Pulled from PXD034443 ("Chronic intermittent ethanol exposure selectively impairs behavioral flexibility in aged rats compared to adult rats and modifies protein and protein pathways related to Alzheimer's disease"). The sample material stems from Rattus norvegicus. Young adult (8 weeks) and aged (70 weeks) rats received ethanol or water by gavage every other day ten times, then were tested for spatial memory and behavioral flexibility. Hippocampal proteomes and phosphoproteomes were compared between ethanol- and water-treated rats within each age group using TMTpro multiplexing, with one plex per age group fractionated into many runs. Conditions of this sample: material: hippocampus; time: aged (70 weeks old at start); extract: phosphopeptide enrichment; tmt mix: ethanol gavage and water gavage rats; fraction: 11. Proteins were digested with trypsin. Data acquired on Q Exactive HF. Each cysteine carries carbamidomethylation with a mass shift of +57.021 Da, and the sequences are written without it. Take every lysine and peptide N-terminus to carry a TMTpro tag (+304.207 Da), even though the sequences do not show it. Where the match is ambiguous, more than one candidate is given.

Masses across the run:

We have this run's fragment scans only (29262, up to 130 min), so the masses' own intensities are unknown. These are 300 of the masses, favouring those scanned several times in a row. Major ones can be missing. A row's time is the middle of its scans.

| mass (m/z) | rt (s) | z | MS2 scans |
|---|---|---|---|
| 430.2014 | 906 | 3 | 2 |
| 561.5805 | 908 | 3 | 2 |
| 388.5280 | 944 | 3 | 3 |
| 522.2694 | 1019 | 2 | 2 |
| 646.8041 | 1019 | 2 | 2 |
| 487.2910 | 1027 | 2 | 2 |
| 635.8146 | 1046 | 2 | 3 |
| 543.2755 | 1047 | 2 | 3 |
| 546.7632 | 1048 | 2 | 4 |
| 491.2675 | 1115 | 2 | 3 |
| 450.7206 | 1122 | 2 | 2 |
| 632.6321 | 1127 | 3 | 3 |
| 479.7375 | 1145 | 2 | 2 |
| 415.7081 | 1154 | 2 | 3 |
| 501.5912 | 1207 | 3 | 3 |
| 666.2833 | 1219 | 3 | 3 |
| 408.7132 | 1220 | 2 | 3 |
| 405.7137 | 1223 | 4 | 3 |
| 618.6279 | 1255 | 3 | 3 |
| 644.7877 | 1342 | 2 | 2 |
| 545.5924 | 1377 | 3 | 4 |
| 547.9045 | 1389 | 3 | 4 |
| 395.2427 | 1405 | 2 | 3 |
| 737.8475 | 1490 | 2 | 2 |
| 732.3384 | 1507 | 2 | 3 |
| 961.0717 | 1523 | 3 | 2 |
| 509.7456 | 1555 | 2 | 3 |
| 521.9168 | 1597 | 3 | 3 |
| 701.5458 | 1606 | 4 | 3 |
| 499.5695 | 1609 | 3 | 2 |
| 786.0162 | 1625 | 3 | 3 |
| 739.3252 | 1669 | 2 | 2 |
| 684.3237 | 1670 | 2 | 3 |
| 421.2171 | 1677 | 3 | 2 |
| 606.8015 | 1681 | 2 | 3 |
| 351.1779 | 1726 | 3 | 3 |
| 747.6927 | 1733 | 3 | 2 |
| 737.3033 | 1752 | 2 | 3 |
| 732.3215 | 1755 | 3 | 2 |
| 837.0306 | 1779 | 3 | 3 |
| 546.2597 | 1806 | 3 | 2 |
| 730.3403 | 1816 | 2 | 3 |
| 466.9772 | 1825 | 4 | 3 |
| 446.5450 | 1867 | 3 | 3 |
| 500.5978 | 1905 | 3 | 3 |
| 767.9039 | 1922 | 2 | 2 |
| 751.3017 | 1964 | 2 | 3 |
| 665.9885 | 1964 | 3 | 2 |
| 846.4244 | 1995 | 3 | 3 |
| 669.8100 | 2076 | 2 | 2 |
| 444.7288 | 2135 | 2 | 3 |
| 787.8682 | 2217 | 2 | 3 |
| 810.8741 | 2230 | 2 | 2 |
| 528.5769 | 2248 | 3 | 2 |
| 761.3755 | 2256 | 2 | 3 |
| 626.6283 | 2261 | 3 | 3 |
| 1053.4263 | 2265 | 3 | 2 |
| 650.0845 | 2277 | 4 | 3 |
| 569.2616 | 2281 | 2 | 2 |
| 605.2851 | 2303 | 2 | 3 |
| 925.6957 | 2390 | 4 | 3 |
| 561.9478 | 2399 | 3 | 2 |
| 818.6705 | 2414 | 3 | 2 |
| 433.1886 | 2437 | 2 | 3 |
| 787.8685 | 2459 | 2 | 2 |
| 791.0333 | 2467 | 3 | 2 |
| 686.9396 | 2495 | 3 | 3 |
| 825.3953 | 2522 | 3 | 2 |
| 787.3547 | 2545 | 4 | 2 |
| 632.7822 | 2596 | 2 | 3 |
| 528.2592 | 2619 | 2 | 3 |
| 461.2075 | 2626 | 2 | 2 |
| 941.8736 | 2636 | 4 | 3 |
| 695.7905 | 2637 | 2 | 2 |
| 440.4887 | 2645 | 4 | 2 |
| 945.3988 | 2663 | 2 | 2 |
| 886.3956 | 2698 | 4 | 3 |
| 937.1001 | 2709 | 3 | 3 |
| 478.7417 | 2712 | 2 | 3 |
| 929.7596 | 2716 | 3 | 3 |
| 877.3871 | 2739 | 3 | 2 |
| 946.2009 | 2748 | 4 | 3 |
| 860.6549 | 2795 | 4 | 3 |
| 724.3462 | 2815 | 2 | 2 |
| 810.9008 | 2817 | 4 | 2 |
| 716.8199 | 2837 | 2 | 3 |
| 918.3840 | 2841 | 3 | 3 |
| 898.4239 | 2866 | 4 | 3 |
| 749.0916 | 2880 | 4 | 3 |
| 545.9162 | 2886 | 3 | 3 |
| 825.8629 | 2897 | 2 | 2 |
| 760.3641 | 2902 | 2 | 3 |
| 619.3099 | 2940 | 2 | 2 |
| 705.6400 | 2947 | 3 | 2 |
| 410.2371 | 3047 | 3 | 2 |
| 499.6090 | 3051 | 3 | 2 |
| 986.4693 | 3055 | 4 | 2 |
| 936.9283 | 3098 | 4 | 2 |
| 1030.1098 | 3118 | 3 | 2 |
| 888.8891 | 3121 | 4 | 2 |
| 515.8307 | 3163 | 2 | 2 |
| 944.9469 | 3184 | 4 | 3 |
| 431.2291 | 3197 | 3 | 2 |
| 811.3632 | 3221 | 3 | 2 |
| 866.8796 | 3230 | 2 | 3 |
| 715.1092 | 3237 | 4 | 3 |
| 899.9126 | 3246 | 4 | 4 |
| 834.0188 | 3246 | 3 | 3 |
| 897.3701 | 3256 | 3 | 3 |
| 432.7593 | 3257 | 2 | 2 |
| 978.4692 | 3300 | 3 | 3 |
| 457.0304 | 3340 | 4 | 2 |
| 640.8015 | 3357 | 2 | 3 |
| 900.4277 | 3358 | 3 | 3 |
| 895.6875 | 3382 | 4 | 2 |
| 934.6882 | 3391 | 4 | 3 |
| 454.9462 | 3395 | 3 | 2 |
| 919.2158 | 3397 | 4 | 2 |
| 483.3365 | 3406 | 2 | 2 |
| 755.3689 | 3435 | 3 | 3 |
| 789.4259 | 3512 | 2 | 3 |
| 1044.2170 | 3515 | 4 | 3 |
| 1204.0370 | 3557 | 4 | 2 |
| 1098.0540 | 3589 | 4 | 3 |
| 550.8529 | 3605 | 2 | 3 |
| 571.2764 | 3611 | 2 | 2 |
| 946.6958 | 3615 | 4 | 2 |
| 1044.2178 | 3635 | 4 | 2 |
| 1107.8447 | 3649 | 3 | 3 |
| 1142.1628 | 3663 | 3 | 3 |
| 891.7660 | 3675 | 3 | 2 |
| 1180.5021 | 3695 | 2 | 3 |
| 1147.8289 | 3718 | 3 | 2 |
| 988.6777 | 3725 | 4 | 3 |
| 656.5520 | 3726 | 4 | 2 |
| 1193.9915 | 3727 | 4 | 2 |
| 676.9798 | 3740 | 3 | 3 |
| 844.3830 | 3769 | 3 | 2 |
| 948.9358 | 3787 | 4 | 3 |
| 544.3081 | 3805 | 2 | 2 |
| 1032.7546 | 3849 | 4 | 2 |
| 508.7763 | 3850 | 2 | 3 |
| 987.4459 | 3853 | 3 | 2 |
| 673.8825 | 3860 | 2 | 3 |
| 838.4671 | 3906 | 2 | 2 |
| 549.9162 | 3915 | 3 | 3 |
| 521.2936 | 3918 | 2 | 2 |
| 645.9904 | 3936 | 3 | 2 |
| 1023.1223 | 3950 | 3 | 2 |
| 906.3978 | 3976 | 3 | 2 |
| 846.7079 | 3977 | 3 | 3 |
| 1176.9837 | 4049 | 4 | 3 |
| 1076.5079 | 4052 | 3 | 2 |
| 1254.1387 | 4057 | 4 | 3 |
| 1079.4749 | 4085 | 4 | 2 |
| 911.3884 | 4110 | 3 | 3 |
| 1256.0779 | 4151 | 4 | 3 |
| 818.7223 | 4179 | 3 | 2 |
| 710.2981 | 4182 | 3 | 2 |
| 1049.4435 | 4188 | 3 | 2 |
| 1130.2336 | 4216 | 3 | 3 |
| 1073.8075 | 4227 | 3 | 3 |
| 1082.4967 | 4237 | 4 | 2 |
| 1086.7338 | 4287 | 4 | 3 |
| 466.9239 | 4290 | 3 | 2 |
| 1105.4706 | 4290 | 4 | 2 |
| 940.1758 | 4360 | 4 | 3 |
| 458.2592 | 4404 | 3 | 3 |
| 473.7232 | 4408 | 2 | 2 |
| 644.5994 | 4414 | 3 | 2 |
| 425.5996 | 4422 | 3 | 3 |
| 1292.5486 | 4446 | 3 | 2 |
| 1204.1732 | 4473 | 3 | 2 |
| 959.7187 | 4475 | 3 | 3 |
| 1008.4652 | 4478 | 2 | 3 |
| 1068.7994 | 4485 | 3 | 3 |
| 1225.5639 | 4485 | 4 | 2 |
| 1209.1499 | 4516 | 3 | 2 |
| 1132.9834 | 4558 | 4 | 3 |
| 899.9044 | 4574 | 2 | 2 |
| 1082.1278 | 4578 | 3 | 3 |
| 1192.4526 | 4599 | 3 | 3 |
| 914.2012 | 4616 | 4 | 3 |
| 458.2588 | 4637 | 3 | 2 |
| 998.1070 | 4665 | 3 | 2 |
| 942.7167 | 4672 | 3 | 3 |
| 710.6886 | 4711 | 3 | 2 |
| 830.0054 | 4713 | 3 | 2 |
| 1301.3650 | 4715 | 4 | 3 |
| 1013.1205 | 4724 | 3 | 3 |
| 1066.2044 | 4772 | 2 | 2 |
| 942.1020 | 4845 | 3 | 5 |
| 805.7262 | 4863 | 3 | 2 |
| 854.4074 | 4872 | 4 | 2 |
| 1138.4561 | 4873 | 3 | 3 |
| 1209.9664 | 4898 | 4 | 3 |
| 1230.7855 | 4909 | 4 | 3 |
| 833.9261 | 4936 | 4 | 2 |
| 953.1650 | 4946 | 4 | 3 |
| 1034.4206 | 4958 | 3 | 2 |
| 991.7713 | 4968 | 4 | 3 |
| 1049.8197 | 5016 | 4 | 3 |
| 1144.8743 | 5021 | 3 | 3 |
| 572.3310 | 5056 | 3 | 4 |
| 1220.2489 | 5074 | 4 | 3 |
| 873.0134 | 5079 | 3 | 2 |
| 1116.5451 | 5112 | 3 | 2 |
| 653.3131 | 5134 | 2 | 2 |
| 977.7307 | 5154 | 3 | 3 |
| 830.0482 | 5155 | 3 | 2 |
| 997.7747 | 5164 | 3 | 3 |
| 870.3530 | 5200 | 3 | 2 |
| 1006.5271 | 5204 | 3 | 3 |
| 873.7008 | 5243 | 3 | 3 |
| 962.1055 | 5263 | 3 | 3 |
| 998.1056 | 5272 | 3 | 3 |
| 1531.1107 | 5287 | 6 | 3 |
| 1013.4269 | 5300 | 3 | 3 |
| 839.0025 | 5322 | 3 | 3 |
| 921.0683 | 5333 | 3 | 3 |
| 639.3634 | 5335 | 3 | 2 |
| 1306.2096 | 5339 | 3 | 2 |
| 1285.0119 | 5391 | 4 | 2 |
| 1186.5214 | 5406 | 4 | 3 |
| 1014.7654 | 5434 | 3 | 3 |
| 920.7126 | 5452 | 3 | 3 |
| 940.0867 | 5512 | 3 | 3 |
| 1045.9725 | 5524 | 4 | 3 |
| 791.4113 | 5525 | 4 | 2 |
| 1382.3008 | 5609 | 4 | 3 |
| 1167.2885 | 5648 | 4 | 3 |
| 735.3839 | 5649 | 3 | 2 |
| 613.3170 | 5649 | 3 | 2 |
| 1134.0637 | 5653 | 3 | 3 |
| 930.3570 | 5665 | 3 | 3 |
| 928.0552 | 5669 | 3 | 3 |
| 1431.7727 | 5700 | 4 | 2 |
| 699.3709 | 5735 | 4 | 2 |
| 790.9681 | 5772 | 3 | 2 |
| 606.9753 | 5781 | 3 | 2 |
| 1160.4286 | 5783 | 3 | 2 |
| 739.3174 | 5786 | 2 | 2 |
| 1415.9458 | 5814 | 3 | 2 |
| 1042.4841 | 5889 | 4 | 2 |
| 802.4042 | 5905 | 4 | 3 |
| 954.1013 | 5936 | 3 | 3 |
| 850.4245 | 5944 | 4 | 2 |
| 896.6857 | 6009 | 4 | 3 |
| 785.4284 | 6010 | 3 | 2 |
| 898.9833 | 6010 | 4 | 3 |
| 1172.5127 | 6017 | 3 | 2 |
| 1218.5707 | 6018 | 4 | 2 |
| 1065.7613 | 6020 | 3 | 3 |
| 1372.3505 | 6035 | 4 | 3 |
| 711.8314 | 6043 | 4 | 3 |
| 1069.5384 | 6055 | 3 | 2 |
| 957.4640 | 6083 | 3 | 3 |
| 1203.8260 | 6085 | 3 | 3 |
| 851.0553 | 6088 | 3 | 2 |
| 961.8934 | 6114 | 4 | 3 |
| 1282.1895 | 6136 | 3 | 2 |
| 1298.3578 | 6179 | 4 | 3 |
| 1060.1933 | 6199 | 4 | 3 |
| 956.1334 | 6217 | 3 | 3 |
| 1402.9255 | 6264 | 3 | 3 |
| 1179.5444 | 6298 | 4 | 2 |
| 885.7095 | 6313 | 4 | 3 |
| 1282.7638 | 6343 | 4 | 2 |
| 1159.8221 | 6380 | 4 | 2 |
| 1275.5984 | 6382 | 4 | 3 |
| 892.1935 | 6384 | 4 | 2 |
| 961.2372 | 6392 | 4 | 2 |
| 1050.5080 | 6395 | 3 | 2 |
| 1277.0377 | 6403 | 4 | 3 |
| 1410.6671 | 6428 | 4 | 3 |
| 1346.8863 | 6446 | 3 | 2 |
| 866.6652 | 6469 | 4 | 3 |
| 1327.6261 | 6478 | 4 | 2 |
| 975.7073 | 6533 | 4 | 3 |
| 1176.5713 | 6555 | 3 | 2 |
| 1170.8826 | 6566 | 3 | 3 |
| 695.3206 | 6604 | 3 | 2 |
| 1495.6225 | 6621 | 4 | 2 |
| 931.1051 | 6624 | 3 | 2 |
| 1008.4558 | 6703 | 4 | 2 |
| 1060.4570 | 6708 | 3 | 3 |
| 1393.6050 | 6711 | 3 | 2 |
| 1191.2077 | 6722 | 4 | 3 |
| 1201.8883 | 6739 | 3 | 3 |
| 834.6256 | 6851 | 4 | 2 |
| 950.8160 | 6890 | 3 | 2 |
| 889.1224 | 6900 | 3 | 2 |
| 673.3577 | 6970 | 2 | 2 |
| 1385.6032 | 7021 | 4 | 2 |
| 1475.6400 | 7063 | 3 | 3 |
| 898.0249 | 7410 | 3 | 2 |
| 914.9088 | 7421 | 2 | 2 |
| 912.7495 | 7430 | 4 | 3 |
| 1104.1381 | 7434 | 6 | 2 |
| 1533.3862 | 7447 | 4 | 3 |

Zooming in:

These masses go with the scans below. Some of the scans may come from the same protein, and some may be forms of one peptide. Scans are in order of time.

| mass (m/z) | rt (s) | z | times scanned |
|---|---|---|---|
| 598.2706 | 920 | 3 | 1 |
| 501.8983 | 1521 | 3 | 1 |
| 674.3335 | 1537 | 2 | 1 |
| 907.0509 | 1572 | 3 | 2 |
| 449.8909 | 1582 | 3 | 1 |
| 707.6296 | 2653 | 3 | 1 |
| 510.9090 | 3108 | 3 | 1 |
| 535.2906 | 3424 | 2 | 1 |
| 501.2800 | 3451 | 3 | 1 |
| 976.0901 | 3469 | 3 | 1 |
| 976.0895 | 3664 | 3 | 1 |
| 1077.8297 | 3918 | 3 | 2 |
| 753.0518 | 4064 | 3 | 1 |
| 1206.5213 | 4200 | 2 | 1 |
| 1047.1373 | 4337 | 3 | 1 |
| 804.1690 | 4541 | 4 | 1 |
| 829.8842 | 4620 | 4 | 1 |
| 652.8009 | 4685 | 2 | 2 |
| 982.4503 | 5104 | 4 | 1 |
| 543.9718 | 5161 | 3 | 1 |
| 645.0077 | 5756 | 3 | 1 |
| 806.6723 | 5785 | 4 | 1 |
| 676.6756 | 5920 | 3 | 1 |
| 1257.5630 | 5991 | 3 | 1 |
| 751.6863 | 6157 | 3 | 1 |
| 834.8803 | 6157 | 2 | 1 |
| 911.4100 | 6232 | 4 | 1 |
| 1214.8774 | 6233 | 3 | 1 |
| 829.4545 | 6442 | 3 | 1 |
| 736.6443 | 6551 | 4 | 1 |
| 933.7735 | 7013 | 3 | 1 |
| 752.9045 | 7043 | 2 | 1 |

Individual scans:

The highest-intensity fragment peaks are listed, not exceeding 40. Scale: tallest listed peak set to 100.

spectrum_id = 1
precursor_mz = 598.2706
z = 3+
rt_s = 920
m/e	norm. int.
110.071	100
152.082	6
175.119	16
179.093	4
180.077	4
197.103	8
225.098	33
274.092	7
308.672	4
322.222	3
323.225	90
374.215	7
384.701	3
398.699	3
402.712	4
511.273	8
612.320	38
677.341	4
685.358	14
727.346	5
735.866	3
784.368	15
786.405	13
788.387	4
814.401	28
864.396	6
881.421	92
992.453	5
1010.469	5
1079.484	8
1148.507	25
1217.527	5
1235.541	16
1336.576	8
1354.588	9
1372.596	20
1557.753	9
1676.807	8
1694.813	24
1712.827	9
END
Peak identities: 175.12 = y1, 374.22 = y3, 511.27 = y4, 612.32 = y5, 727.35 = y6, 784.37 = y7, 881.42 = y8, 1010.47 = y9, 308.67 = b3^2, 864.40 = y8-17, 992.45 = y9-18, 1079.48 = y10-98, 685.36 = b4-98, 814.40 = b5-98, 110.07 = Imm-H
Assignment: HSSS[Phospho]EPGDTHQAR
Estimated confidence: probable
Protein: NHS-like 2 (Nhsl2, A0ABK0LAX7)

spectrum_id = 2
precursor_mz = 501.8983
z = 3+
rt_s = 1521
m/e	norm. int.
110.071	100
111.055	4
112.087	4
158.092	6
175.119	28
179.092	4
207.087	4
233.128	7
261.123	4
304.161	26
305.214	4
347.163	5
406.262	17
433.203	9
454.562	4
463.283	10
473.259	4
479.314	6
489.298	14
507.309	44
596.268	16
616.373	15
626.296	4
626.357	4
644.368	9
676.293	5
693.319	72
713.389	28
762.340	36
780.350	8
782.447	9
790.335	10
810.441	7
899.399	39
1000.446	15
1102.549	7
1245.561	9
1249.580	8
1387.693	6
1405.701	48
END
Peak identities: 175.12 = y1, 304.16 = y2, 433.20 = y3, 596.27 = y4, 693.32 = y5, 347.16 = y5^2, 406.26 = b1, 507.31 = b2, 644.37 = b3, 158.09 = y1-17, 676.29 = y5-17, 762.34 = y6-98, 899.40 = y7-98, 1000.45 = y8-98, 489.30 = b2-18, 626.36 = b3-18, 713.39 = b4-98, 810.44 = b5-98, 1102.55 = b7-98, 479.31 = a2, 616.37 = a3, 233.13 = internal PY-28, 261.12 = internal PY, 110.07 = Imm-H, 112.09 = Imm-R-17, 305.21 = tag ion
Assignment: TTHS[Phospho]PYEER
Estimated confidence: secure
Protein: RNA binding motif protein 15B (Rbm15b, A0ABK0LX55)

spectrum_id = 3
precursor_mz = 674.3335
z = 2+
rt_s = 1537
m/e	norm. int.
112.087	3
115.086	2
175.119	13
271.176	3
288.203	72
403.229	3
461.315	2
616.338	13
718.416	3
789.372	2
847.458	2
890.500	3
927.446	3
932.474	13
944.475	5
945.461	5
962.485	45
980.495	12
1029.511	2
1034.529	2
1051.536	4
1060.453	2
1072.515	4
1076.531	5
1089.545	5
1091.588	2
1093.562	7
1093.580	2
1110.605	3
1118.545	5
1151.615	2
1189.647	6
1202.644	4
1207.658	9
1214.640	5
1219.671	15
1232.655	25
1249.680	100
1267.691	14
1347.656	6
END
Peak identities: 175.12 = y1, 288.20 = y2, 403.23 = y3, 461.32 = b1, 1060.45 = b6, 271.18 = y2-17, 789.37 = y7-98, 718.42 = b4-98, 847.46 = b5-98, 962.49 = b6-98, 1347.66 = precursor, 112.09 = Imm-R-17
Assignment: RTSS[Phospho]EDLR
Estimated confidence: uncertain
Runners-up: RTS[Phospho]SEDLR, outside chance; RT[Phospho]SSEDLR, outside chance
The peaks do not settle the modification site.
Protein: SLAIN motif family, member 2 (Slain2, G3V6A2)

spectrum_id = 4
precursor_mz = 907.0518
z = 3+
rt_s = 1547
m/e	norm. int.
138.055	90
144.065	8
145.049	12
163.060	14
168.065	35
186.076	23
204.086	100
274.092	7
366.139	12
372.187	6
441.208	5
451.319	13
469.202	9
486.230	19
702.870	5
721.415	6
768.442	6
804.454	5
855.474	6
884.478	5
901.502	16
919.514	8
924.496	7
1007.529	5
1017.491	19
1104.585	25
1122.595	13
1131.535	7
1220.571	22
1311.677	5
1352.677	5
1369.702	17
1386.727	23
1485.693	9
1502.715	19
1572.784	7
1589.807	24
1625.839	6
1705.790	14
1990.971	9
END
Peak identities: no ion series assigned
Assignment: none found

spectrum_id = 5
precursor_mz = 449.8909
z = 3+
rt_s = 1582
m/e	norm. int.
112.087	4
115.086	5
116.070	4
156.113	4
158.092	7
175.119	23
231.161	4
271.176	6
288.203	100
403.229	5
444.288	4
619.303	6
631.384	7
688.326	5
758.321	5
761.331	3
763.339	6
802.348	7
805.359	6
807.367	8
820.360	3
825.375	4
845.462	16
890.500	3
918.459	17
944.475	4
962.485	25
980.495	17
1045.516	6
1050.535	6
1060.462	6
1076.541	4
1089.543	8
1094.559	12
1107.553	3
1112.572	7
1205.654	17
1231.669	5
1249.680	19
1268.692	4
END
Peak identities: 175.12 = y1, 288.20 = y2, 403.23 = y3, 619.30 = y5, 231.16 = b1^2, 1060.46 = b6, 158.09 = y1-17, 271.18 = y2-17, 688.33 = y6-98, 631.38 = b3-98, 962.49 = b6-98, 112.09 = Imm-R-17
Assignment: RTS[Phospho]SEDLR
Estimated confidence: probable
Runners-up: RT[Phospho]SSEDLR, outside chance
The peaks do not settle the modification site.
Protein: SLAIN motif family, member 2 (Slain2, G3V6A2)

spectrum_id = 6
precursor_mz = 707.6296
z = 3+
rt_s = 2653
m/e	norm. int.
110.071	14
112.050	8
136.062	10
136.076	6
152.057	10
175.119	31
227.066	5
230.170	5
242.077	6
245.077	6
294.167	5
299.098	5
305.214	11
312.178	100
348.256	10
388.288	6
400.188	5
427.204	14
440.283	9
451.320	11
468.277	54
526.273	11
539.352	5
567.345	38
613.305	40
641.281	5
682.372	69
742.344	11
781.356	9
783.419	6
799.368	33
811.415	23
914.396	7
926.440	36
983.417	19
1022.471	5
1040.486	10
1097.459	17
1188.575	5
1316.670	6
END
Peak identities: 175.12 = y1, 312.18 = y2, 427.20 = y3, 526.27 = y4, 613.31 = y5, 742.34 = y6, 799.37 = y7, 400.19 = y7^2, 914.40 = y8, 468.28 = b1, 567.35 = b2, 682.37 = b3, 811.42 = b4, 926.44 = b5, 1040.49 = b6, 294.17 = y2-18, 781.36 = y7-18, 983.42 = y9-98, 1097.46 = y10-98, 1022.47 = b6-18, 440.28 = a1, 539.35 = a2, 783.42 = a4, 227.07 = internal DE-18, 245.08 = internal DE, 110.07 = Imm-H, 136.08 = Imm-Y, 305.21 = tag ion
Assignment: YVDEDNS[Phospho]DGESVDHR
Estimated confidence: secure
Protein: Protein KRI1 homolog (Kri1, A0A0G2JXS2)

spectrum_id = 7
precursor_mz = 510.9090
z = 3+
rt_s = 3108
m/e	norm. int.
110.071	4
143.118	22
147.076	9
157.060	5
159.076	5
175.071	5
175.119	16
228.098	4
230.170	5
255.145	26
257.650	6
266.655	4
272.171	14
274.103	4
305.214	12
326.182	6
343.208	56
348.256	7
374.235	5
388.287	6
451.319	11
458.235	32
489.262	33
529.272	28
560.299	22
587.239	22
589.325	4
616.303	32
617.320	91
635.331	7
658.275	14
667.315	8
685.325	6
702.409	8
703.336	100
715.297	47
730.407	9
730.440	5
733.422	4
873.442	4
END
Peak identities: 175.12 = y1, 272.17 = y2, 343.21 = y3, 458.24 = y4, 529.27 = y5, 616.30 = y6, 703.34 = y7, 873.44 = y9, 587.24 = b2, 658.28 = b3, 715.30 = b4, 255.15 = y2-17, 326.18 = y3-17, 685.33 = y7-18, 489.26 = b2-98, 560.30 = b3-98, 617.32 = b4-98, 730.41 = b5-98, 147.08 = internal SS-28, 157.06 = internal SS-18, 159.08 = internal SA, 175.07 = internal SS, 274.10 = internal SAD, 305.21 = tag ion
Assignment: S[Phospho]DAGISSADAPR
Estimated confidence: secure
Protein: Leucine rich repeat neuronal 6A, isoform CRA_a (Lingo1, A6J4R0)

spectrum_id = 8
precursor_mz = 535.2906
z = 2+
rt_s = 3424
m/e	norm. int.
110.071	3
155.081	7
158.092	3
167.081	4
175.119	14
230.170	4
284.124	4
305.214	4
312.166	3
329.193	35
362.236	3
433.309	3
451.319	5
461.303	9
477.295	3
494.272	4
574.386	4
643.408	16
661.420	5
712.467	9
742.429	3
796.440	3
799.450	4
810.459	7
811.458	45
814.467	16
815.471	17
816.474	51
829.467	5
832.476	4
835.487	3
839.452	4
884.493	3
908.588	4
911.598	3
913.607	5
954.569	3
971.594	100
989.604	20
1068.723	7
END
Peak identities: 175.12 = y1, 329.19 = y3, 362.24 = b1, 461.30 = b2, 574.39 = b3, 158.09 = y1-17, 312.17 = y3-17, 643.41 = b4-98, 433.31 = a2, 305.21 = tag ion
Assignment: GVLS[Phospho]PGR
Estimated confidence: secure
Protein: Inositol hexakisphosphate and diphosphoinositol-pentakisphosphate kinase 1 (Ppip5k1, P0C644)

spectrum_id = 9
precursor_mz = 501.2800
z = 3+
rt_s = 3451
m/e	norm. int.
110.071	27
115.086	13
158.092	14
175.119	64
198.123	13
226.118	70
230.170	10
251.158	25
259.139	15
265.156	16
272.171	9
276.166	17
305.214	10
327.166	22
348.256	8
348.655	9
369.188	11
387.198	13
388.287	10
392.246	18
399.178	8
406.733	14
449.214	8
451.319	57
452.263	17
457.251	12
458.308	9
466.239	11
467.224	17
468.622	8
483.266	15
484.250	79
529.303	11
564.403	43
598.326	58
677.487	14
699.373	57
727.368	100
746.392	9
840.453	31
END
Peak identities: 451.32 = y1, 564.40 = y2, 677.49 = y3, 392.25 = b1, 529.30 = b2, 265.16 = b2^2, 348.66 = b3^2, 598.33 = b3-98, 727.37 = b4-98, 840.45 = b5-98, 468.62 = precursor-98^3, 110.07 = Imm-H, 305.21 = tag ion
Assignment: SHS[Phospho]ELLK
Estimated confidence: uncertain
Runners-up: SHS[Phospho]ELIK, uncertain
Mass alone cannot separate the I and L versions.
Protein: Phosphatidylcholine translocator ABCB4 (Abcb4, Q08201) (or a close relative)

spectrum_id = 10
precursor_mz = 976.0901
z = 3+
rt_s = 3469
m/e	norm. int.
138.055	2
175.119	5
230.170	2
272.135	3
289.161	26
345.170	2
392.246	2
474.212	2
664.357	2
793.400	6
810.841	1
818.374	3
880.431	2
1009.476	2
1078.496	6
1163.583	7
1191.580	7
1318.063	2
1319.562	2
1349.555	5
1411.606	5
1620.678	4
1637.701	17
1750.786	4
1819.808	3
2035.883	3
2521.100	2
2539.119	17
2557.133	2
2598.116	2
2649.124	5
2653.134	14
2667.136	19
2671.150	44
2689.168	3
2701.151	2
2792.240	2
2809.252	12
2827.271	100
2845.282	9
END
Peak identities: 175.12 = y1, 289.16 = y2, 345.17 = y5^2, 818.37 = y6, 474.21 = y7^2, 1411.61 = y11, 1637.70 = y13, 1750.79 = y14, 392.25 = b1, 664.36 = b4, 793.40 = b5, 880.43 = b6, 1009.48 = b7, 1319.56 = b20^2, 272.14 = y2-17, 1620.68 = y13-17, 810.84 = y13-17^2, 1819.81 = y15-98, 2035.88 = y17-98, 1078.50 = b8-98, 1191.58 = b9-98
Assignment: SSGQESES[Phospho]IPEYTAEEEREDNR
Estimated confidence: secure
Protein: Protein prune homolog 2 (Prune2, Q5BJR4)

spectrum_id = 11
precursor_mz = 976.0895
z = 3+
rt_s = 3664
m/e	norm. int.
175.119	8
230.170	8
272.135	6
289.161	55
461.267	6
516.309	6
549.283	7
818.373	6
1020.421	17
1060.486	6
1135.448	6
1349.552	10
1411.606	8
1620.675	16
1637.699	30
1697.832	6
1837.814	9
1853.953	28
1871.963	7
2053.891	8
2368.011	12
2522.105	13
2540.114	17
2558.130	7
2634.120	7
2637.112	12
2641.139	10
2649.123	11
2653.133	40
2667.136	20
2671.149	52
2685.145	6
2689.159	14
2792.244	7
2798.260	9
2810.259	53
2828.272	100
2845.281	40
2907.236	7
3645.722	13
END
The same precursor as scan 10, but 3 min later. A modification may sit on another residue here, which would move the fragments between the two sites. Shared peaks include that scan's y1, y2, y6, y11 and y13.
Peak identities: 175.12 = y1, 289.16 = y2, 818.37 = y6, 1411.61 = y11, 1637.70 = y13, 1837.81 = y15, 2053.89 = y17, 2368.01 = y20, 272.14 = y2-17, 1620.68 = y13-17, 461.27 = b2-98, 2540.11 = b20-98
Assignment: S[Phospho]SGQESESIPEYTAEEEREDNR
Estimated confidence: uncertain
Runners-up: SS[Phospho]GQESESIPEYTAEEEREDNR, outside chance
The peaks do not settle the modification site.
Protein: Protein prune homolog 2 (Prune2, Q5BJR4)

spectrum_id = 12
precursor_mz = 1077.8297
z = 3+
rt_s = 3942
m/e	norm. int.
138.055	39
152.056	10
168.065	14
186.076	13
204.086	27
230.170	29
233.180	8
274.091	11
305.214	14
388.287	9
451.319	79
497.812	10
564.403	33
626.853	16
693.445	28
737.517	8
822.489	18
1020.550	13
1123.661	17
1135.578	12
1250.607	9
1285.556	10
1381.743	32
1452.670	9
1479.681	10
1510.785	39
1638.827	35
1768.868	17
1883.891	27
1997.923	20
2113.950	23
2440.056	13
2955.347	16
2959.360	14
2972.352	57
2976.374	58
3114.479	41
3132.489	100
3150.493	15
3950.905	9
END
Peak identities: 451.32 = y1, 564.40 = y2, 693.45 = y3, 822.49 = y4, 737.52 = b1, 497.81 = b4^2, 1123.66 = b5, 626.85 = b6^2, 1381.74 = b7, 1510.79 = b8, 1768.87 = b10, 1883.89 = b11, 2113.95 = b13, 1020.55 = y6-98, 1135.58 = y7-98, 1250.61 = y8-98, 1285.56 = b17-98^2, 305.21 = tag ion
Assignment: KGAEEEEEEEDDDS[Phospho]EEEIK
Estimated confidence: secure
Protein: Dematin actin binding protein (Dmtn, A0A8I6AT61)

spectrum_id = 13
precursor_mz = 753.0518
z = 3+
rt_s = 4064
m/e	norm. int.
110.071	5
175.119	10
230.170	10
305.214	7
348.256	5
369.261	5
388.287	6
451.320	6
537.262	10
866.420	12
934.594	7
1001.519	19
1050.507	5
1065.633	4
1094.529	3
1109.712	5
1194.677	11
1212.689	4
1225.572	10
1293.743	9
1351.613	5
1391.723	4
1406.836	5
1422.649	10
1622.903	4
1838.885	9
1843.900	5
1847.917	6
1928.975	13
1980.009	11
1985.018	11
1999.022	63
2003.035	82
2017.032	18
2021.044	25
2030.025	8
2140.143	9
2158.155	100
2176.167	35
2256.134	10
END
Peak identities: 175.12 = y1, 537.26 = y5, 866.42 = y8, 1094.53 = y10, 1225.57 = y11, 369.26 = b1^2, 1391.72 = b7, 1351.61 = y13-98, 1422.65 = y14-98, 934.59 = b4-98, 1065.63 = b5-98, 1194.68 = b6-98, 1293.74 = b7-98, 1406.84 = b8-98, 1622.90 = b10-98, 305.21 = tag ion
Assignment: KAGS[Phospho]MEVLSETSSSR
Estimated confidence: secure
Protein: Inositol hexakisphosphate and diphosphoinositol-pentakisphosphate kinase 1 (Ppip5k1, P0C644)

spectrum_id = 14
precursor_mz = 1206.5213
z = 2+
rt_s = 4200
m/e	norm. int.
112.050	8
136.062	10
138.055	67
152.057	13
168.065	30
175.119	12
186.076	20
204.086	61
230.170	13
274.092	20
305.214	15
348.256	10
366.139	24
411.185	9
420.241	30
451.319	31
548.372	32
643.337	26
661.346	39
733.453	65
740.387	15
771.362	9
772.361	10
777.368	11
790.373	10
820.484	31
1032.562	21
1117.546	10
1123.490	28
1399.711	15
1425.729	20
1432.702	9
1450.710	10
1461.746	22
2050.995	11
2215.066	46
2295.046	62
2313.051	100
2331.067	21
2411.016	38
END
Peak identities: 175.12 = y1, 1123.49 = y9, 305.21 = tag ion
Assignment: S[Phospho]SGQESESIPEYTAEEER
Estimated confidence: outside chance
Runners-up: SSGQES[Phospho]ESIPEYTAEEER, outside chance; SS[Phospho]GQESESIPEYTAEEER, outside chance
The peaks do not settle the modification site.
Protein: Protein prune homolog 2 (Prune2, Q5BJR4), if the peptide is right

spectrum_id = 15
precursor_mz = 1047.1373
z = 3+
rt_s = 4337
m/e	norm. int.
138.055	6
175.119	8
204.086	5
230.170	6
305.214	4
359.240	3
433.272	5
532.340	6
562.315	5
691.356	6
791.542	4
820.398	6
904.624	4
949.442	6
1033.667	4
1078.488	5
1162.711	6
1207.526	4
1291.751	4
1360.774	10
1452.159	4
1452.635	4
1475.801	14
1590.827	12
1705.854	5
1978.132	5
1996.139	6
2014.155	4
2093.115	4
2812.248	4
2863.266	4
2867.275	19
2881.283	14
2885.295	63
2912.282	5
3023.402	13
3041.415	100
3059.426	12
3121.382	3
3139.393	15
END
Peak identities: 175.12 = y1, 359.24 = y3, 791.54 = y4, 904.62 = y5, 1033.67 = y6, 1162.71 = y7, 1291.75 = y8, 433.27 = b2, 562.32 = b3, 691.36 = b4, 820.40 = b5, 949.44 = b6, 1078.49 = b7, 1207.53 = b8, 1360.77 = y9-98, 1475.80 = y10-98, 1590.83 = y11-98, 1705.85 = y12-98, 3139.39 = precursor, 305.21 = tag ion
Assignment: GAEEEEEEEDDDS[Phospho]EEEIKAIR
Estimated confidence: secure
Protein: Dematin actin binding protein (Dmtn, A0A8I6AT61)

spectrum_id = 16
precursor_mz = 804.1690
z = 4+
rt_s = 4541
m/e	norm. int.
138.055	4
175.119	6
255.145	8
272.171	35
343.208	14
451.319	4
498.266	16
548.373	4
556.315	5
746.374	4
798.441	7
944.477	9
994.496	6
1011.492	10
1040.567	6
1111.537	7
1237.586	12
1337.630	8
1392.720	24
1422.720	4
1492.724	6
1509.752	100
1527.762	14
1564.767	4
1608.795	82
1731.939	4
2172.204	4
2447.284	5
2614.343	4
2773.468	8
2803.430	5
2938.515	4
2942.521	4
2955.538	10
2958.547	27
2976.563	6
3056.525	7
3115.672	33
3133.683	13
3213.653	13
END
Compared with scan 7, this peptide measures about 1682.94 Da heavier. Recurring here: scan 7's y1, y2 and y3.
Peak identities: 175.12 = y1, 272.17 = y2, 343.21 = y3, 944.48 = y10, 556.32 = b2, 798.44 = b4, 1040.57 = b6, 255.15 = y2-17, 2447.28 = y20-98, 2172.20 = b13-98, 2773.47 = b20-98, 3213.65 = precursor
Assignment: HNIEIEYVPRKS[Phospho]DAGISSADAPR
Estimated confidence: probable
Protein: Leucine rich repeat neuronal 6A, isoform CRA_a (Lingo1, A6J4R0)

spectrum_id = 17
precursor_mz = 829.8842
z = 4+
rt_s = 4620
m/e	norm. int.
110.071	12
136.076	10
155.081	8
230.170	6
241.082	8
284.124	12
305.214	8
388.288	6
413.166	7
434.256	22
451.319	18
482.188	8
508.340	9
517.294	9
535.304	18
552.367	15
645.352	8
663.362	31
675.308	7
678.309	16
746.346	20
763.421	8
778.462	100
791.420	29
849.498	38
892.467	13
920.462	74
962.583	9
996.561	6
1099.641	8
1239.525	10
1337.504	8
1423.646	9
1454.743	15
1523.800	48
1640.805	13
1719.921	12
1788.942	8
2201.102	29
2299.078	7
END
Peak identities: 451.32 = y1, 552.37 = y2, 778.46 = y4, 849.50 = y5, 962.58 = y6, 1099.64 = y7, 434.26 = b1, 535.30 = b2, 663.36 = b3, 791.42 = b4, 920.46 = b5, 1523.80 = y11-98, 1719.92 = y13-98, 2299.08 = y18-98, 517.29 = b2-18, 645.35 = b3-18, 763.42 = a4, 892.47 = a5, 155.08 = internal PG, 284.12 = internal EPG, 413.17 = internal EPGE, 110.07 = Imm-H, 305.21 = tag ion
Assignment: ETQQEPGEES[Phospho]PVPS[Phospho]EEHLAPETK
Estimated confidence: secure
Protein: Transforming, acidic coiled-coil containing protein 2 (Tacc2, A0A0G2K598)

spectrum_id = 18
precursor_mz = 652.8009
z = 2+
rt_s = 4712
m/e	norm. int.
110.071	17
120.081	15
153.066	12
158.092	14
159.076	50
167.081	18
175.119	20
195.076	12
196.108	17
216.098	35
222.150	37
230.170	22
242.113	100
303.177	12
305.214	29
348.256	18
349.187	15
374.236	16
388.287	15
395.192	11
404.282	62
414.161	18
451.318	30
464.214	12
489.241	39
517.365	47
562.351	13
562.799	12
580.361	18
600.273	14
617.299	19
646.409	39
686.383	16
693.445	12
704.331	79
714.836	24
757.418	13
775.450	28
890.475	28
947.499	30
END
Peak identities: 404.28 = b1, 517.37 = b2, 646.41 = b3, 775.45 = b4, 890.48 = b5, 947.50 = b6, 159.08 = y2-98, 305.21 = tag ion
Assignment: VIEEDGTS[Phospho]A
Estimated confidence: secure
Protein: Frizzled-3 (Fzd3, A6K6J1)

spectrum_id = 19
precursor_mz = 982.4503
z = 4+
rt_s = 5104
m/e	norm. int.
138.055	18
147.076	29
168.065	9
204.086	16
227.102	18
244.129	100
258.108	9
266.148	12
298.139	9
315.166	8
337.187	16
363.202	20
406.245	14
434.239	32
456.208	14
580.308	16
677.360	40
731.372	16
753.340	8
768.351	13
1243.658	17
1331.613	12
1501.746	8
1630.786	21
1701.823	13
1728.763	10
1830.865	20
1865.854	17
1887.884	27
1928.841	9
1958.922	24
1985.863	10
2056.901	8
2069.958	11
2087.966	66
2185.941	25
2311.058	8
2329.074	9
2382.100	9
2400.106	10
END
Peak identities: 147.08 = y1, 244.13 = y2, 315.17 = y3, 580.31 = y6, 677.36 = y7, 1728.76 = b12, 1928.84 = b14, 1985.86 = b15, 2056.90 = b16, 2185.94 = b17, 227.10 = y2-17, 298.14 = y3-17, 731.37 = y8-17, 1243.66 = b9-98, 1501.75 = b11-98, 1630.79 = b12-98, 1701.82 = b13-98, 1830.87 = b14-98, 1887.88 = b15-98, 1958.92 = b16-98, 2087.97 = b17-98, 2329.07 = b20-98, 2400.11 = b21-98, 258.11 = internal QE, 266.15 = internal APP, 337.19 = internal PPAA, 363.20 = internal APPP, 434.24 = internal PPPAA, 456.21 = internal PTQE
Assignment: RLEEGVAS[Phospho]DEEEAEGAEPGSAPTQEPEAPPPAAPQ
Estimated confidence: probable
Protein: Myosin heavy chain 14 (Myh14, A0A8I6A9A3)

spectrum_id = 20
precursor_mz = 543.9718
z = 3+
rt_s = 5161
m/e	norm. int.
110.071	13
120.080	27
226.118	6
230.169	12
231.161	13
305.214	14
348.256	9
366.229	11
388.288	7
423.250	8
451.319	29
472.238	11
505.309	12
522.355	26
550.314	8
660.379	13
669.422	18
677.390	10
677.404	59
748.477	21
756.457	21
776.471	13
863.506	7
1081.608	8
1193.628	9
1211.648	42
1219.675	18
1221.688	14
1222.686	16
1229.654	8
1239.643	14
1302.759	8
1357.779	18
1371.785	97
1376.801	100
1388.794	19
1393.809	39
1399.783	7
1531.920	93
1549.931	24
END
Peak identities: 451.32 = y1, 522.36 = y2, 669.42 = y3, 756.46 = y4, 231.16 = b1^2, 677.40 = b3-98, 776.47 = b4-98, 863.51 = b5-98, 472.24 = b5-18^2, 1081.61 = b7-98, 120.08 = Imm-F, 305.21 = tag ion
Assignment: RFS[Phospho]VSFAK
Estimated confidence: secure
Protein: Inositol hexakisphosphate and diphosphoinositol-pentakisphosphate kinase 1 (Ppip5k1, P0C644)

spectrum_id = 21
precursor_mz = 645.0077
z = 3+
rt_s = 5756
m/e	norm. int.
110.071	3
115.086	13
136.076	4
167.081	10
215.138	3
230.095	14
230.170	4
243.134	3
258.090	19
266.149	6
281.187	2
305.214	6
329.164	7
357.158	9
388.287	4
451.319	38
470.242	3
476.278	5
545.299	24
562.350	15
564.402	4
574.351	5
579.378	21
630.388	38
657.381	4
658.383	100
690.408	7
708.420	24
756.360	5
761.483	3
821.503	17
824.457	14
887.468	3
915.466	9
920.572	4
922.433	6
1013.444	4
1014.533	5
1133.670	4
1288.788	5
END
Peak identities: 451.32 = y1, 579.38 = y2, 708.42 = y3, 821.50 = y4, 920.57 = y5, 476.28 = b2, 756.36 = b4, 1013.44 = b6, 562.35 = y2-17, 690.41 = y3-18, 545.30 = b3-98, 658.38 = b4-98, 915.47 = b6-98, 1014.53 = b7-98, 215.14 = internal LE-28, 230.10 = internal PC-28, 243.13 = internal LE, 258.09 = internal PC, 357.16 = internal PCV, 470.24 = internal LPCV, 305.21 = tag ion
Assignment: GNS[Phospho]LPCVLEQK
Estimated confidence: secure
Protein: Dematin actin binding protein (Dmtn, A0A8I6AT61)

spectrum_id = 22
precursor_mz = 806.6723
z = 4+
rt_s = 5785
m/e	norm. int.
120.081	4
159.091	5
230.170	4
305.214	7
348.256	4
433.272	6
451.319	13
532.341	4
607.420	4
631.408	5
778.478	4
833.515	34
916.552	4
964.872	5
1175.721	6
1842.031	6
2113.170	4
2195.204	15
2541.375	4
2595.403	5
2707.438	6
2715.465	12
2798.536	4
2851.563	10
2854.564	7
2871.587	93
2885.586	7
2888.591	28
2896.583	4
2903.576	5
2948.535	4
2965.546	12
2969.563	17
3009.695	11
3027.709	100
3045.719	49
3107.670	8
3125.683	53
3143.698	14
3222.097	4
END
Peak identities: 451.32 = y1, 607.42 = y2, 833.52 = y4, 433.27 = b1, 532.34 = b2, 631.41 = b3, 778.48 = b4, 1175.72 = b7, 916.55 = y5-98, 1842.03 = b13-98, 120.08 = Imm-F, 159.09 = Imm-W, 305.21 = tag ion
Assignment: QVVFLQRPVTWNS[Phospho]AAQT[Phospho]PERK
Estimated confidence: favoured
Runners-up: QVVFLQRPVT[Phospho]WNSAAQT[Phospho]PERK, outside chance
The peaks do not settle the modification site.
Protein: Raftlin family member 2 (Rftn2, A0ABK0LKZ9)

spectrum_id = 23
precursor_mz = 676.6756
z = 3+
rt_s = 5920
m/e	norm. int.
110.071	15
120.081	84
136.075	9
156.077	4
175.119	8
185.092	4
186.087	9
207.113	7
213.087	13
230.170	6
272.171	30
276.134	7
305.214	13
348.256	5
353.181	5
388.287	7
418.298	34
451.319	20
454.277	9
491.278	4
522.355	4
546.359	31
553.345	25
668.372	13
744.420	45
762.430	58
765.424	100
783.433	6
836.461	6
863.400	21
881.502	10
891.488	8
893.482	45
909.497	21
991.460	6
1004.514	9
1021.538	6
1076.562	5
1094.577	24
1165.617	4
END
Peak identities: 175.12 = y1, 272.17 = y2, 863.40 = y7, 991.46 = y9, 418.30 = b1, 546.36 = b2, 762.43 = b4, 909.50 = b5, 1094.58 = b7, 1165.62 = b8, 454.28 = y4-98, 553.35 = y5-98, 668.37 = y6-98, 765.42 = y7-98, 836.46 = y8-98, 893.48 = y9-98, 1021.54 = y10-98, 744.42 = b4-18, 891.49 = b5-18, 1076.56 = b7-18, 881.50 = a5, 185.09 = internal PD-28, 186.09 = internal QG, 213.09 = internal PD, 276.13 = internal FQ, 120.08 = Imm-F, 305.21 = tag ion
Assignment: LQESFQGAPDVIS[Phospho]PR
Estimated confidence: secure
Protein: Tripartite motif-containing protein 46 (Trim46, A0A0G2JXN2)

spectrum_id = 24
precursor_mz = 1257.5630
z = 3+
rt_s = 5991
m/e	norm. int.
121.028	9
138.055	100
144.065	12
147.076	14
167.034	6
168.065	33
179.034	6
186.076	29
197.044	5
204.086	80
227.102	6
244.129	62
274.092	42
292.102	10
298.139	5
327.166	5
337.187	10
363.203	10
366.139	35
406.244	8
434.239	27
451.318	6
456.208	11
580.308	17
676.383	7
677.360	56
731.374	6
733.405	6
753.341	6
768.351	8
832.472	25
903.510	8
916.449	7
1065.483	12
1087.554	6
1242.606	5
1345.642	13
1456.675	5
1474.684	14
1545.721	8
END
Compared with scan 19, this peptide measures about 156.10 Da lighter. Recurring here: that scan's y1, y2, y6 and y7.
Peak identities: 147.08 = y1, 244.13 = y2, 580.31 = y6, 677.36 = y7, 676.38 = b3, 733.41 = b4, 832.47 = b5, 903.51 = b6, 227.10 = y2-17, 298.14 = y3-17, 731.37 = y8-17, 1087.55 = b8-98, 1345.64 = b10-98, 1474.68 = b11-98, 1545.72 = b12-98, 327.17 = internal PTQ, 337.19 = internal PPAA, 363.20 = internal APPP, 434.24 = internal PPPAA, 456.21 = internal PTQE
Assignment: LEEGVAS[Phospho]DEEEAEGAEPGSAPTQEPEAPPPAAPQ
Estimated confidence: probable
Protein: Myosin heavy chain 14 (Myh14, A0A8I6A9A3)

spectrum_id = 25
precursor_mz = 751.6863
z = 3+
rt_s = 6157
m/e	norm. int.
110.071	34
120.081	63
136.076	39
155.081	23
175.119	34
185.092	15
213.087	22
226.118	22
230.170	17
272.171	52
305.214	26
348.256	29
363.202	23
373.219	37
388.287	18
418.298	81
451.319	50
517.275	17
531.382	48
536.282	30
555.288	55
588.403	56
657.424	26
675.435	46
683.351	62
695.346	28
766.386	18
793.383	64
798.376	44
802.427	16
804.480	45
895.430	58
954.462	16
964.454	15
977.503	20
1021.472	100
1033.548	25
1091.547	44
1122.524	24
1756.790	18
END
Peak identities: 175.12 = y1, 272.17 = y2, 373.22 = y3, 536.28 = y4, 683.35 = y5, 798.38 = y6, 895.43 = y7, 418.30 = b1, 531.38 = b2, 588.40 = b3, 675.44 = b4, 804.48 = b5, 1033.55 = b7, 964.45 = y8-98, 1021.47 = y9-98, 1122.52 = y10-98, 657.42 = b4-18, 185.09 = internal PD-28, 213.09 = internal PD, 120.08 = Imm-F, 136.08 = Imm-Y, 305.21 = tag ion
Assignment: LLGSENDTGS[Phospho]PDFYTPR
Estimated confidence: secure
Protein: FERM domain containing 4A (Frmd4a, A0A8I6AR03)

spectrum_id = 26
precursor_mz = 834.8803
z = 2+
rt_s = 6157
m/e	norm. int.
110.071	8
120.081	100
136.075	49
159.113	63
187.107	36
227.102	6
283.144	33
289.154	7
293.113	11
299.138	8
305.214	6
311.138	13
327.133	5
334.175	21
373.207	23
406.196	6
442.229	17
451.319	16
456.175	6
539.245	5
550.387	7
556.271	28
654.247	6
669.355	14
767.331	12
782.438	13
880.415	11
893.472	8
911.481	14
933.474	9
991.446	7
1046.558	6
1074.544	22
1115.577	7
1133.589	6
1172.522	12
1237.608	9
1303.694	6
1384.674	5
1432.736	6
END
Peak identities: no ion series assigned
Assignment: unknown

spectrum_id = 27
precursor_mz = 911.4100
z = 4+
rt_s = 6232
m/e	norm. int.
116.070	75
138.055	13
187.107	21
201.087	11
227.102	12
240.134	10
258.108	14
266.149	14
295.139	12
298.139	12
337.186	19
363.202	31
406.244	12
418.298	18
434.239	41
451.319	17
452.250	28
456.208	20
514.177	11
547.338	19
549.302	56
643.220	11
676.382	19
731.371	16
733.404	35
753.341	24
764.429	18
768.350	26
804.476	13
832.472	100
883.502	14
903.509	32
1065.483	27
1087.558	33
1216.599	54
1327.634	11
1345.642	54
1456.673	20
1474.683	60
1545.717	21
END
Compared with scan 24, this peptide measures about 128.06 Da lighter. Recurring here: scan 24's b3, b4, b5 and b6. Shifted by that mass: scan 24's y2 to 116.07 (y1 here), y6 to 452.25 (y5 here), y7 to 549.30 (y6 here).
Peak identities: 116.07 = y1, 187.11 = y2, 452.25 = y5, 549.30 = y6, 418.30 = b1, 547.34 = b2, 676.38 = b3, 733.40 = b4, 832.47 = b5, 903.51 = b6, 240.13 = y3-18, 337.19 = y4-18, 731.37 = y8-18, 1087.56 = b8-98, 1216.60 = b9-98, 1345.64 = b10-98, 1474.68 = b11-98, 1545.72 = b12-98, 804.48 = a5, 201.09 = internal EA, 227.10 = internal EP, 258.11 = internal QE, 266.15 = internal APP, 298.14 = internal AEP, 363.20 = internal APPP, 434.24 = internal PPPAA, 456.21 = internal PTQE
Assignment: LEEGVAS[Phospho]DEEEAEGAEPGSAPTQEPEAPPPAAP
Estimated confidence: probable
Protein: Myosin heavy chain 14 (Myh14, A0A8I6A9A3)

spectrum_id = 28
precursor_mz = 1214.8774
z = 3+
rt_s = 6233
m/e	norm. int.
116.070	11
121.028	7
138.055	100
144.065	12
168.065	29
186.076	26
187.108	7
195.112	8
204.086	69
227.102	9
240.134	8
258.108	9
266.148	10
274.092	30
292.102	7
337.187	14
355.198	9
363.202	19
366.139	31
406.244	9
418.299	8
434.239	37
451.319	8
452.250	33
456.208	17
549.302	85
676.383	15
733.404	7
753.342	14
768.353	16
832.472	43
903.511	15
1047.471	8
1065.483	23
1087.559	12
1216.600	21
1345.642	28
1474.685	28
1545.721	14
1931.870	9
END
Same neutral mass as scan 27, in a different charge state and at about the same time. Recurring here: that scan's b3, b4, b5, b6, y1, y2, y5 and y6.
Peak identities: 116.07 = y1, 187.11 = y2, 355.20 = y4, 452.25 = y5, 549.30 = y6, 418.30 = b1, 676.38 = b3, 733.40 = b4, 832.47 = b5, 903.51 = b6, 240.13 = y3-18, 337.19 = y4-18, 1087.56 = b8-98, 1216.60 = b9-98, 1345.64 = b10-98, 1474.69 = b11-98, 1545.72 = b12-98, 1931.87 = b16-98, 195.11 = internal PP, 227.10 = internal EP, 258.11 = internal QE, 266.15 = internal APP, 363.20 = internal APPP, 434.24 = internal PPPAA, 456.21 = internal PTQE
Assignment: LEEGVAS[Phospho]DEEEAEGAEPGSAPTQEPEAPPPAAP
Estimated confidence: secure
Protein: Myosin heavy chain 14 (Myh14, A0A8I6A9A3)

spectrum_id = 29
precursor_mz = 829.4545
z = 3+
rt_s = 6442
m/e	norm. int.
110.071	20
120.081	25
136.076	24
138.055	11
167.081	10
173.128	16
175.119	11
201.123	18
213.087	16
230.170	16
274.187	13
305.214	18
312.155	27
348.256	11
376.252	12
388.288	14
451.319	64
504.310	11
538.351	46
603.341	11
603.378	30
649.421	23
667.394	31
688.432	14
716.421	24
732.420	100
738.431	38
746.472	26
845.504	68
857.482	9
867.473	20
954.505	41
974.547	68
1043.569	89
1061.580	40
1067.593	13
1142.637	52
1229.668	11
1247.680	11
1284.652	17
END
Peak identities: 451.32 = y1, 538.35 = y2, 667.39 = y3, 738.43 = y4, 867.47 = y5, 954.51 = y6, 1067.59 = y7, 376.25 = b1, 504.31 = b2, 603.38 = b3, 732.42 = b4, 845.50 = b5, 974.55 = b6, 1061.58 = b7, 1247.68 = b9, 1043.57 = b7-18, 1142.64 = b8-18, 1229.67 = b9-18, 348.26 = a1, 173.13 = internal LS-28, 201.12 = internal LS, 305.21 = tag ion
Assignment: AQVELESVSTALSEAESK
Estimated confidence: secure
Protein: Myosin heavy chain 14 (Myh14, A0A8I6A9A3)

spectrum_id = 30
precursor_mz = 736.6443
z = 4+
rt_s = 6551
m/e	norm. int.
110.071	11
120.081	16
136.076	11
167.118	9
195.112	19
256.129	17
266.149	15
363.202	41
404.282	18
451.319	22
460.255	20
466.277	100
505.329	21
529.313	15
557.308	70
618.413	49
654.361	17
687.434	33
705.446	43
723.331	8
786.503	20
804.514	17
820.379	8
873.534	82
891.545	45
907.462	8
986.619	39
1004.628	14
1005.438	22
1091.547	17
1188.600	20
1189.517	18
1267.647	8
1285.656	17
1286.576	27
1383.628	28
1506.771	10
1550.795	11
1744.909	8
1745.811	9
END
Peak identities: 466.28 = y4, 654.36 = y6, 1005.44 = y9, 1189.52 = y11, 1286.58 = y12, 1383.63 = y13, 1745.81 = y17, 404.28 = b1, 505.33 = b2, 618.41 = b3, 705.45 = b4, 804.51 = b5, 891.55 = b6, 1004.63 = b7, 907.46 = y9-98, 1091.55 = y11-98, 1188.60 = y12-98, 1285.66 = y13-98, 1550.80 = y16-98, 1744.91 = y18-98, 687.43 = b4-18, 786.50 = b5-18, 873.53 = b6-18, 986.62 = b7-18, 167.12 = internal PP-28, 195.11 = internal PP, 266.15 = internal PPA, 363.20 = internal PPPA, 460.26 = internal PPPPA, 557.31 = internal PPPPPA
Assignment: VTISVSLPPPPPAPPPSPSS[Phospho]TSPPPR
Estimated confidence: uncertain
Runners-up: VTISVSLPPPPPAPPPSPS[Phospho]STSPPPR, outside chance; VTISVSLPPPPPAPPPSPSSTS[Phospho]PPPR, outside chance
The peaks do not settle the modification site.
Protein: A-kinase anchoring protein 17A (Akap17a, F1MAF2)

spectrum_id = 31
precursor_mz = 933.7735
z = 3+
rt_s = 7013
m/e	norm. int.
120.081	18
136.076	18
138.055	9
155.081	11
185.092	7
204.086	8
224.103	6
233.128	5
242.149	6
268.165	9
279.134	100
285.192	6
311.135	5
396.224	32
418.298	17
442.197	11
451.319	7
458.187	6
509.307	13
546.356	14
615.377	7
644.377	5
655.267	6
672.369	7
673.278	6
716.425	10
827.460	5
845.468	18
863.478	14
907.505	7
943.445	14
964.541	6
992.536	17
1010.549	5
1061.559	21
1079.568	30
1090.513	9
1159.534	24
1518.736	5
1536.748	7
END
Peak identities: 279.13 = y2, 442.20 = y3, 418.30 = b1, 546.36 = b2, 943.45 = b5, 1090.51 = b6, 615.38 = b3-98, 716.43 = b4-98, 845.47 = b5-98, 992.54 = b6-98, 1079.57 = b7-98, 1159.53 = b7-18, 1536.75 = b12-98, 155.08 = internal PG, 185.09 = internal SP, 242.15 = internal LQ, 268.17 = internal PGL, 396.22 = internal PGLQ, 458.19 = internal PSGSE, 509.31 = internal PGLQI, 672.37 = internal PGLQIY, 120.08 = Imm-F, 136.08 = Imm-Y
Assignment: LQS[Phospho]TEFSPSGSEAGSPGLQIYPY
Estimated confidence: favoured
Runners-up: LQST[Phospho]EFSPSGSEAGSPGLQIYPY, outside chance
The peaks do not settle the modification site.
Protein: a variant or close relative of Dematin actin binding protein (Dmtn, A0A8I6AT61)

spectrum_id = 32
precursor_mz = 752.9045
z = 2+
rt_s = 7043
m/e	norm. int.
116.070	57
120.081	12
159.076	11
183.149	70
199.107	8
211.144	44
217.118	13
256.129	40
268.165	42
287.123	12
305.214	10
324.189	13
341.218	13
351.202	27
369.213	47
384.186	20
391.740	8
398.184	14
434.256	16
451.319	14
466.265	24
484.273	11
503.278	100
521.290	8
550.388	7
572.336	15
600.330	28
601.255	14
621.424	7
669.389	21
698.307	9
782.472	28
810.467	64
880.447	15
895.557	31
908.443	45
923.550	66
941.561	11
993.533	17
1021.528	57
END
Peak identities: 116.07 = y1, 217.12 = y2, 484.27 = y5, 434.26 = b1, 601.26 = b2, 698.31 = b3, 908.44 = b5, 1021.53 = b6, 199.11 = y2-18, 256.13 = y3-18, 369.21 = y4-18, 466.27 = y5-18, 503.28 = b2-98, 600.33 = b3-98, 810.47 = b5-98, 923.55 = b6-98, 880.45 = a5, 993.53 = a6, 159.08 = internal GT, 183.15 = internal PL-28, 211.14 = internal PL, 268.17 = internal PLG, 305.21 = tag ion
Assignment: ES[Phospho]PPLLPLGTP
Estimated confidence: secure
Protein: G-protein coupled receptor 37-like 1 (Gpr37l1, Q9QYC5)

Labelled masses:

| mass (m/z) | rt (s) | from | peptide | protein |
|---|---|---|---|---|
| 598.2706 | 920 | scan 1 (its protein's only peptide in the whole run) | HSSS[Phospho]EPGDTHQAR | Nhsl2 (rests on one peptide) |
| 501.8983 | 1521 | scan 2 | TTHS[Phospho]PYEER | Rbm15b |
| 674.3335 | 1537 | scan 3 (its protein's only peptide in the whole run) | RTSS[Phospho]EDLR (site uncertain) | Slain2 (rests on one peptide) |
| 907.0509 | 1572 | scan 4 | unknown | - |
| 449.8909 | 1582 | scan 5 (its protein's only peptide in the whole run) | RTS[Phospho]SEDLR (site uncertain) | Slain2 (rests on one peptide) |
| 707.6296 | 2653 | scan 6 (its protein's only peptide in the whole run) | YVDEDNS[Phospho]DGESVDHR | Kri1 (rests on one peptide) |
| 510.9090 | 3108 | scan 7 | S[Phospho]DAGISSADAPR | Lingo1 |
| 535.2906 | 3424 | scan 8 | GVLS[Phospho]PGR | Ppip5k1 |
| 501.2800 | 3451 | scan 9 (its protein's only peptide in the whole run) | SHS[Phospho]ELLK (I or L uncertain) | Abcb4 (or a close relative) (rests on one peptide) |
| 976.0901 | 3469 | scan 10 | SSGQESES[Phospho]IPEYTAEEEREDNR | Prune2 |
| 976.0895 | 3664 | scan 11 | S[Phospho]SGQESESIPEYTAEEEREDNR (site uncertain) | Prune2 |
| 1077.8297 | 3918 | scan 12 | KGAEEEEEEEDDDS[Phospho]EEEIK | Dmtn |
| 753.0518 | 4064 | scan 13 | KAGS[Phospho]MEVLSETSSSR | Ppip5k1 |
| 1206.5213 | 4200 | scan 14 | S[Phospho]SGQESESIPEYTAEEER (only a guess) | Prune2, if the peptide is right |
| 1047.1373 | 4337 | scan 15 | GAEEEEEEEDDDS[Phospho]EEEIKAIR | Dmtn |
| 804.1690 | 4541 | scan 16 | HNIEIEYVPRKS[Phospho]DAGISSADAPR | Lingo1 |
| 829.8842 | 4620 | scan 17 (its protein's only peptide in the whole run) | ETQQEPGEES[Phospho]PVPS[Phospho]EEHLAPETK | Tacc2 (rests on one peptide) |
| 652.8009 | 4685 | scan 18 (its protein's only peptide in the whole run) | VIEEDGTS[Phospho]A | Fzd3 (rests on one peptide) |
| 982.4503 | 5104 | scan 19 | RLEEGVAS[Phospho]DEEEAEGAEPGSAPTQEPEAPPPAAPQ | Myh14 |
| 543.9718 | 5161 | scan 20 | RFS[Phospho]VSFAK | Ppip5k1 |
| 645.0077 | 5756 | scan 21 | GNS[Phospho]LPCVLEQK | Dmtn |
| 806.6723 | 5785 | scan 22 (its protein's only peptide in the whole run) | QVVFLQRPVTWNS[Phospho]AAQT[Phospho]PERK (site uncertain) | Rftn2 (rests on one peptide) |
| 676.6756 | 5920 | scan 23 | LQESFQGAPDVIS[Phospho]PR | Trim46 |
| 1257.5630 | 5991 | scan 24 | LEEGVAS[Phospho]DEEEAEGAEPGSAPTQEPEAPPPAAPQ | Myh14 |
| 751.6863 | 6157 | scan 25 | LLGSENDTGS[Phospho]PDFYTPR | Frmd4a |
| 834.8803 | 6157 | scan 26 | unknown | - |
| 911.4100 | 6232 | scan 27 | LEEGVAS[Phospho]DEEEAEGAEPGSAPTQEPEAPPPAAP | Myh14 |
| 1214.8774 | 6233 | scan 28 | LEEGVAS[Phospho]DEEEAEGAEPGSAPTQEPEAPPPAAP | Myh14 |
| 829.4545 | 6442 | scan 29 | AQVELESVSTALSEAESK | Myh14 |
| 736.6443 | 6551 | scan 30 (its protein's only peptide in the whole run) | VTISVSLPPPPPAPPPSPSS[Phospho]TSPPPR (site uncertain) | Akap17a (rests on one peptide) |
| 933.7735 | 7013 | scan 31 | LQS[Phospho]TEFSPSGSEAGSPGLQIYPY (site uncertain) | a variant or close relative of Dmtn |
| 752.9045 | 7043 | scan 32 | ES[Phospho]PPLLPLGTP | Gpr37l1 |

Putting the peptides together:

- Scans 7 and 16: 2 peptides of Leucine rich repeat neuronal 6A, isoform CRA_a (Lingo1, A6J4R0). These scans cover residues 591-613 of its 620 residues.
- Scans 8, 13 and 20: 3 peptides of Inositol hexakisphosphate and diphosphoinositol-pentakisphosphate kinase 1 (Ppip5k1, P0C644). These scans cover residues 823-829, 981-995 and 1068-1075 of its 1434 residues.
- Scans 12, 15, 21 and 31: 4 peptides of Dematin actin binding protein (Dmtn, A0A8I6AT61) or of its close relatives.
- Scans 19, 24, 27, 28 and 29: 4 peptides of Myosin heavy chain 14 (Myh14, A0A8I6A9A3). These scans cover residues 1347-1364 and 2007-2041 of its 2041 residues.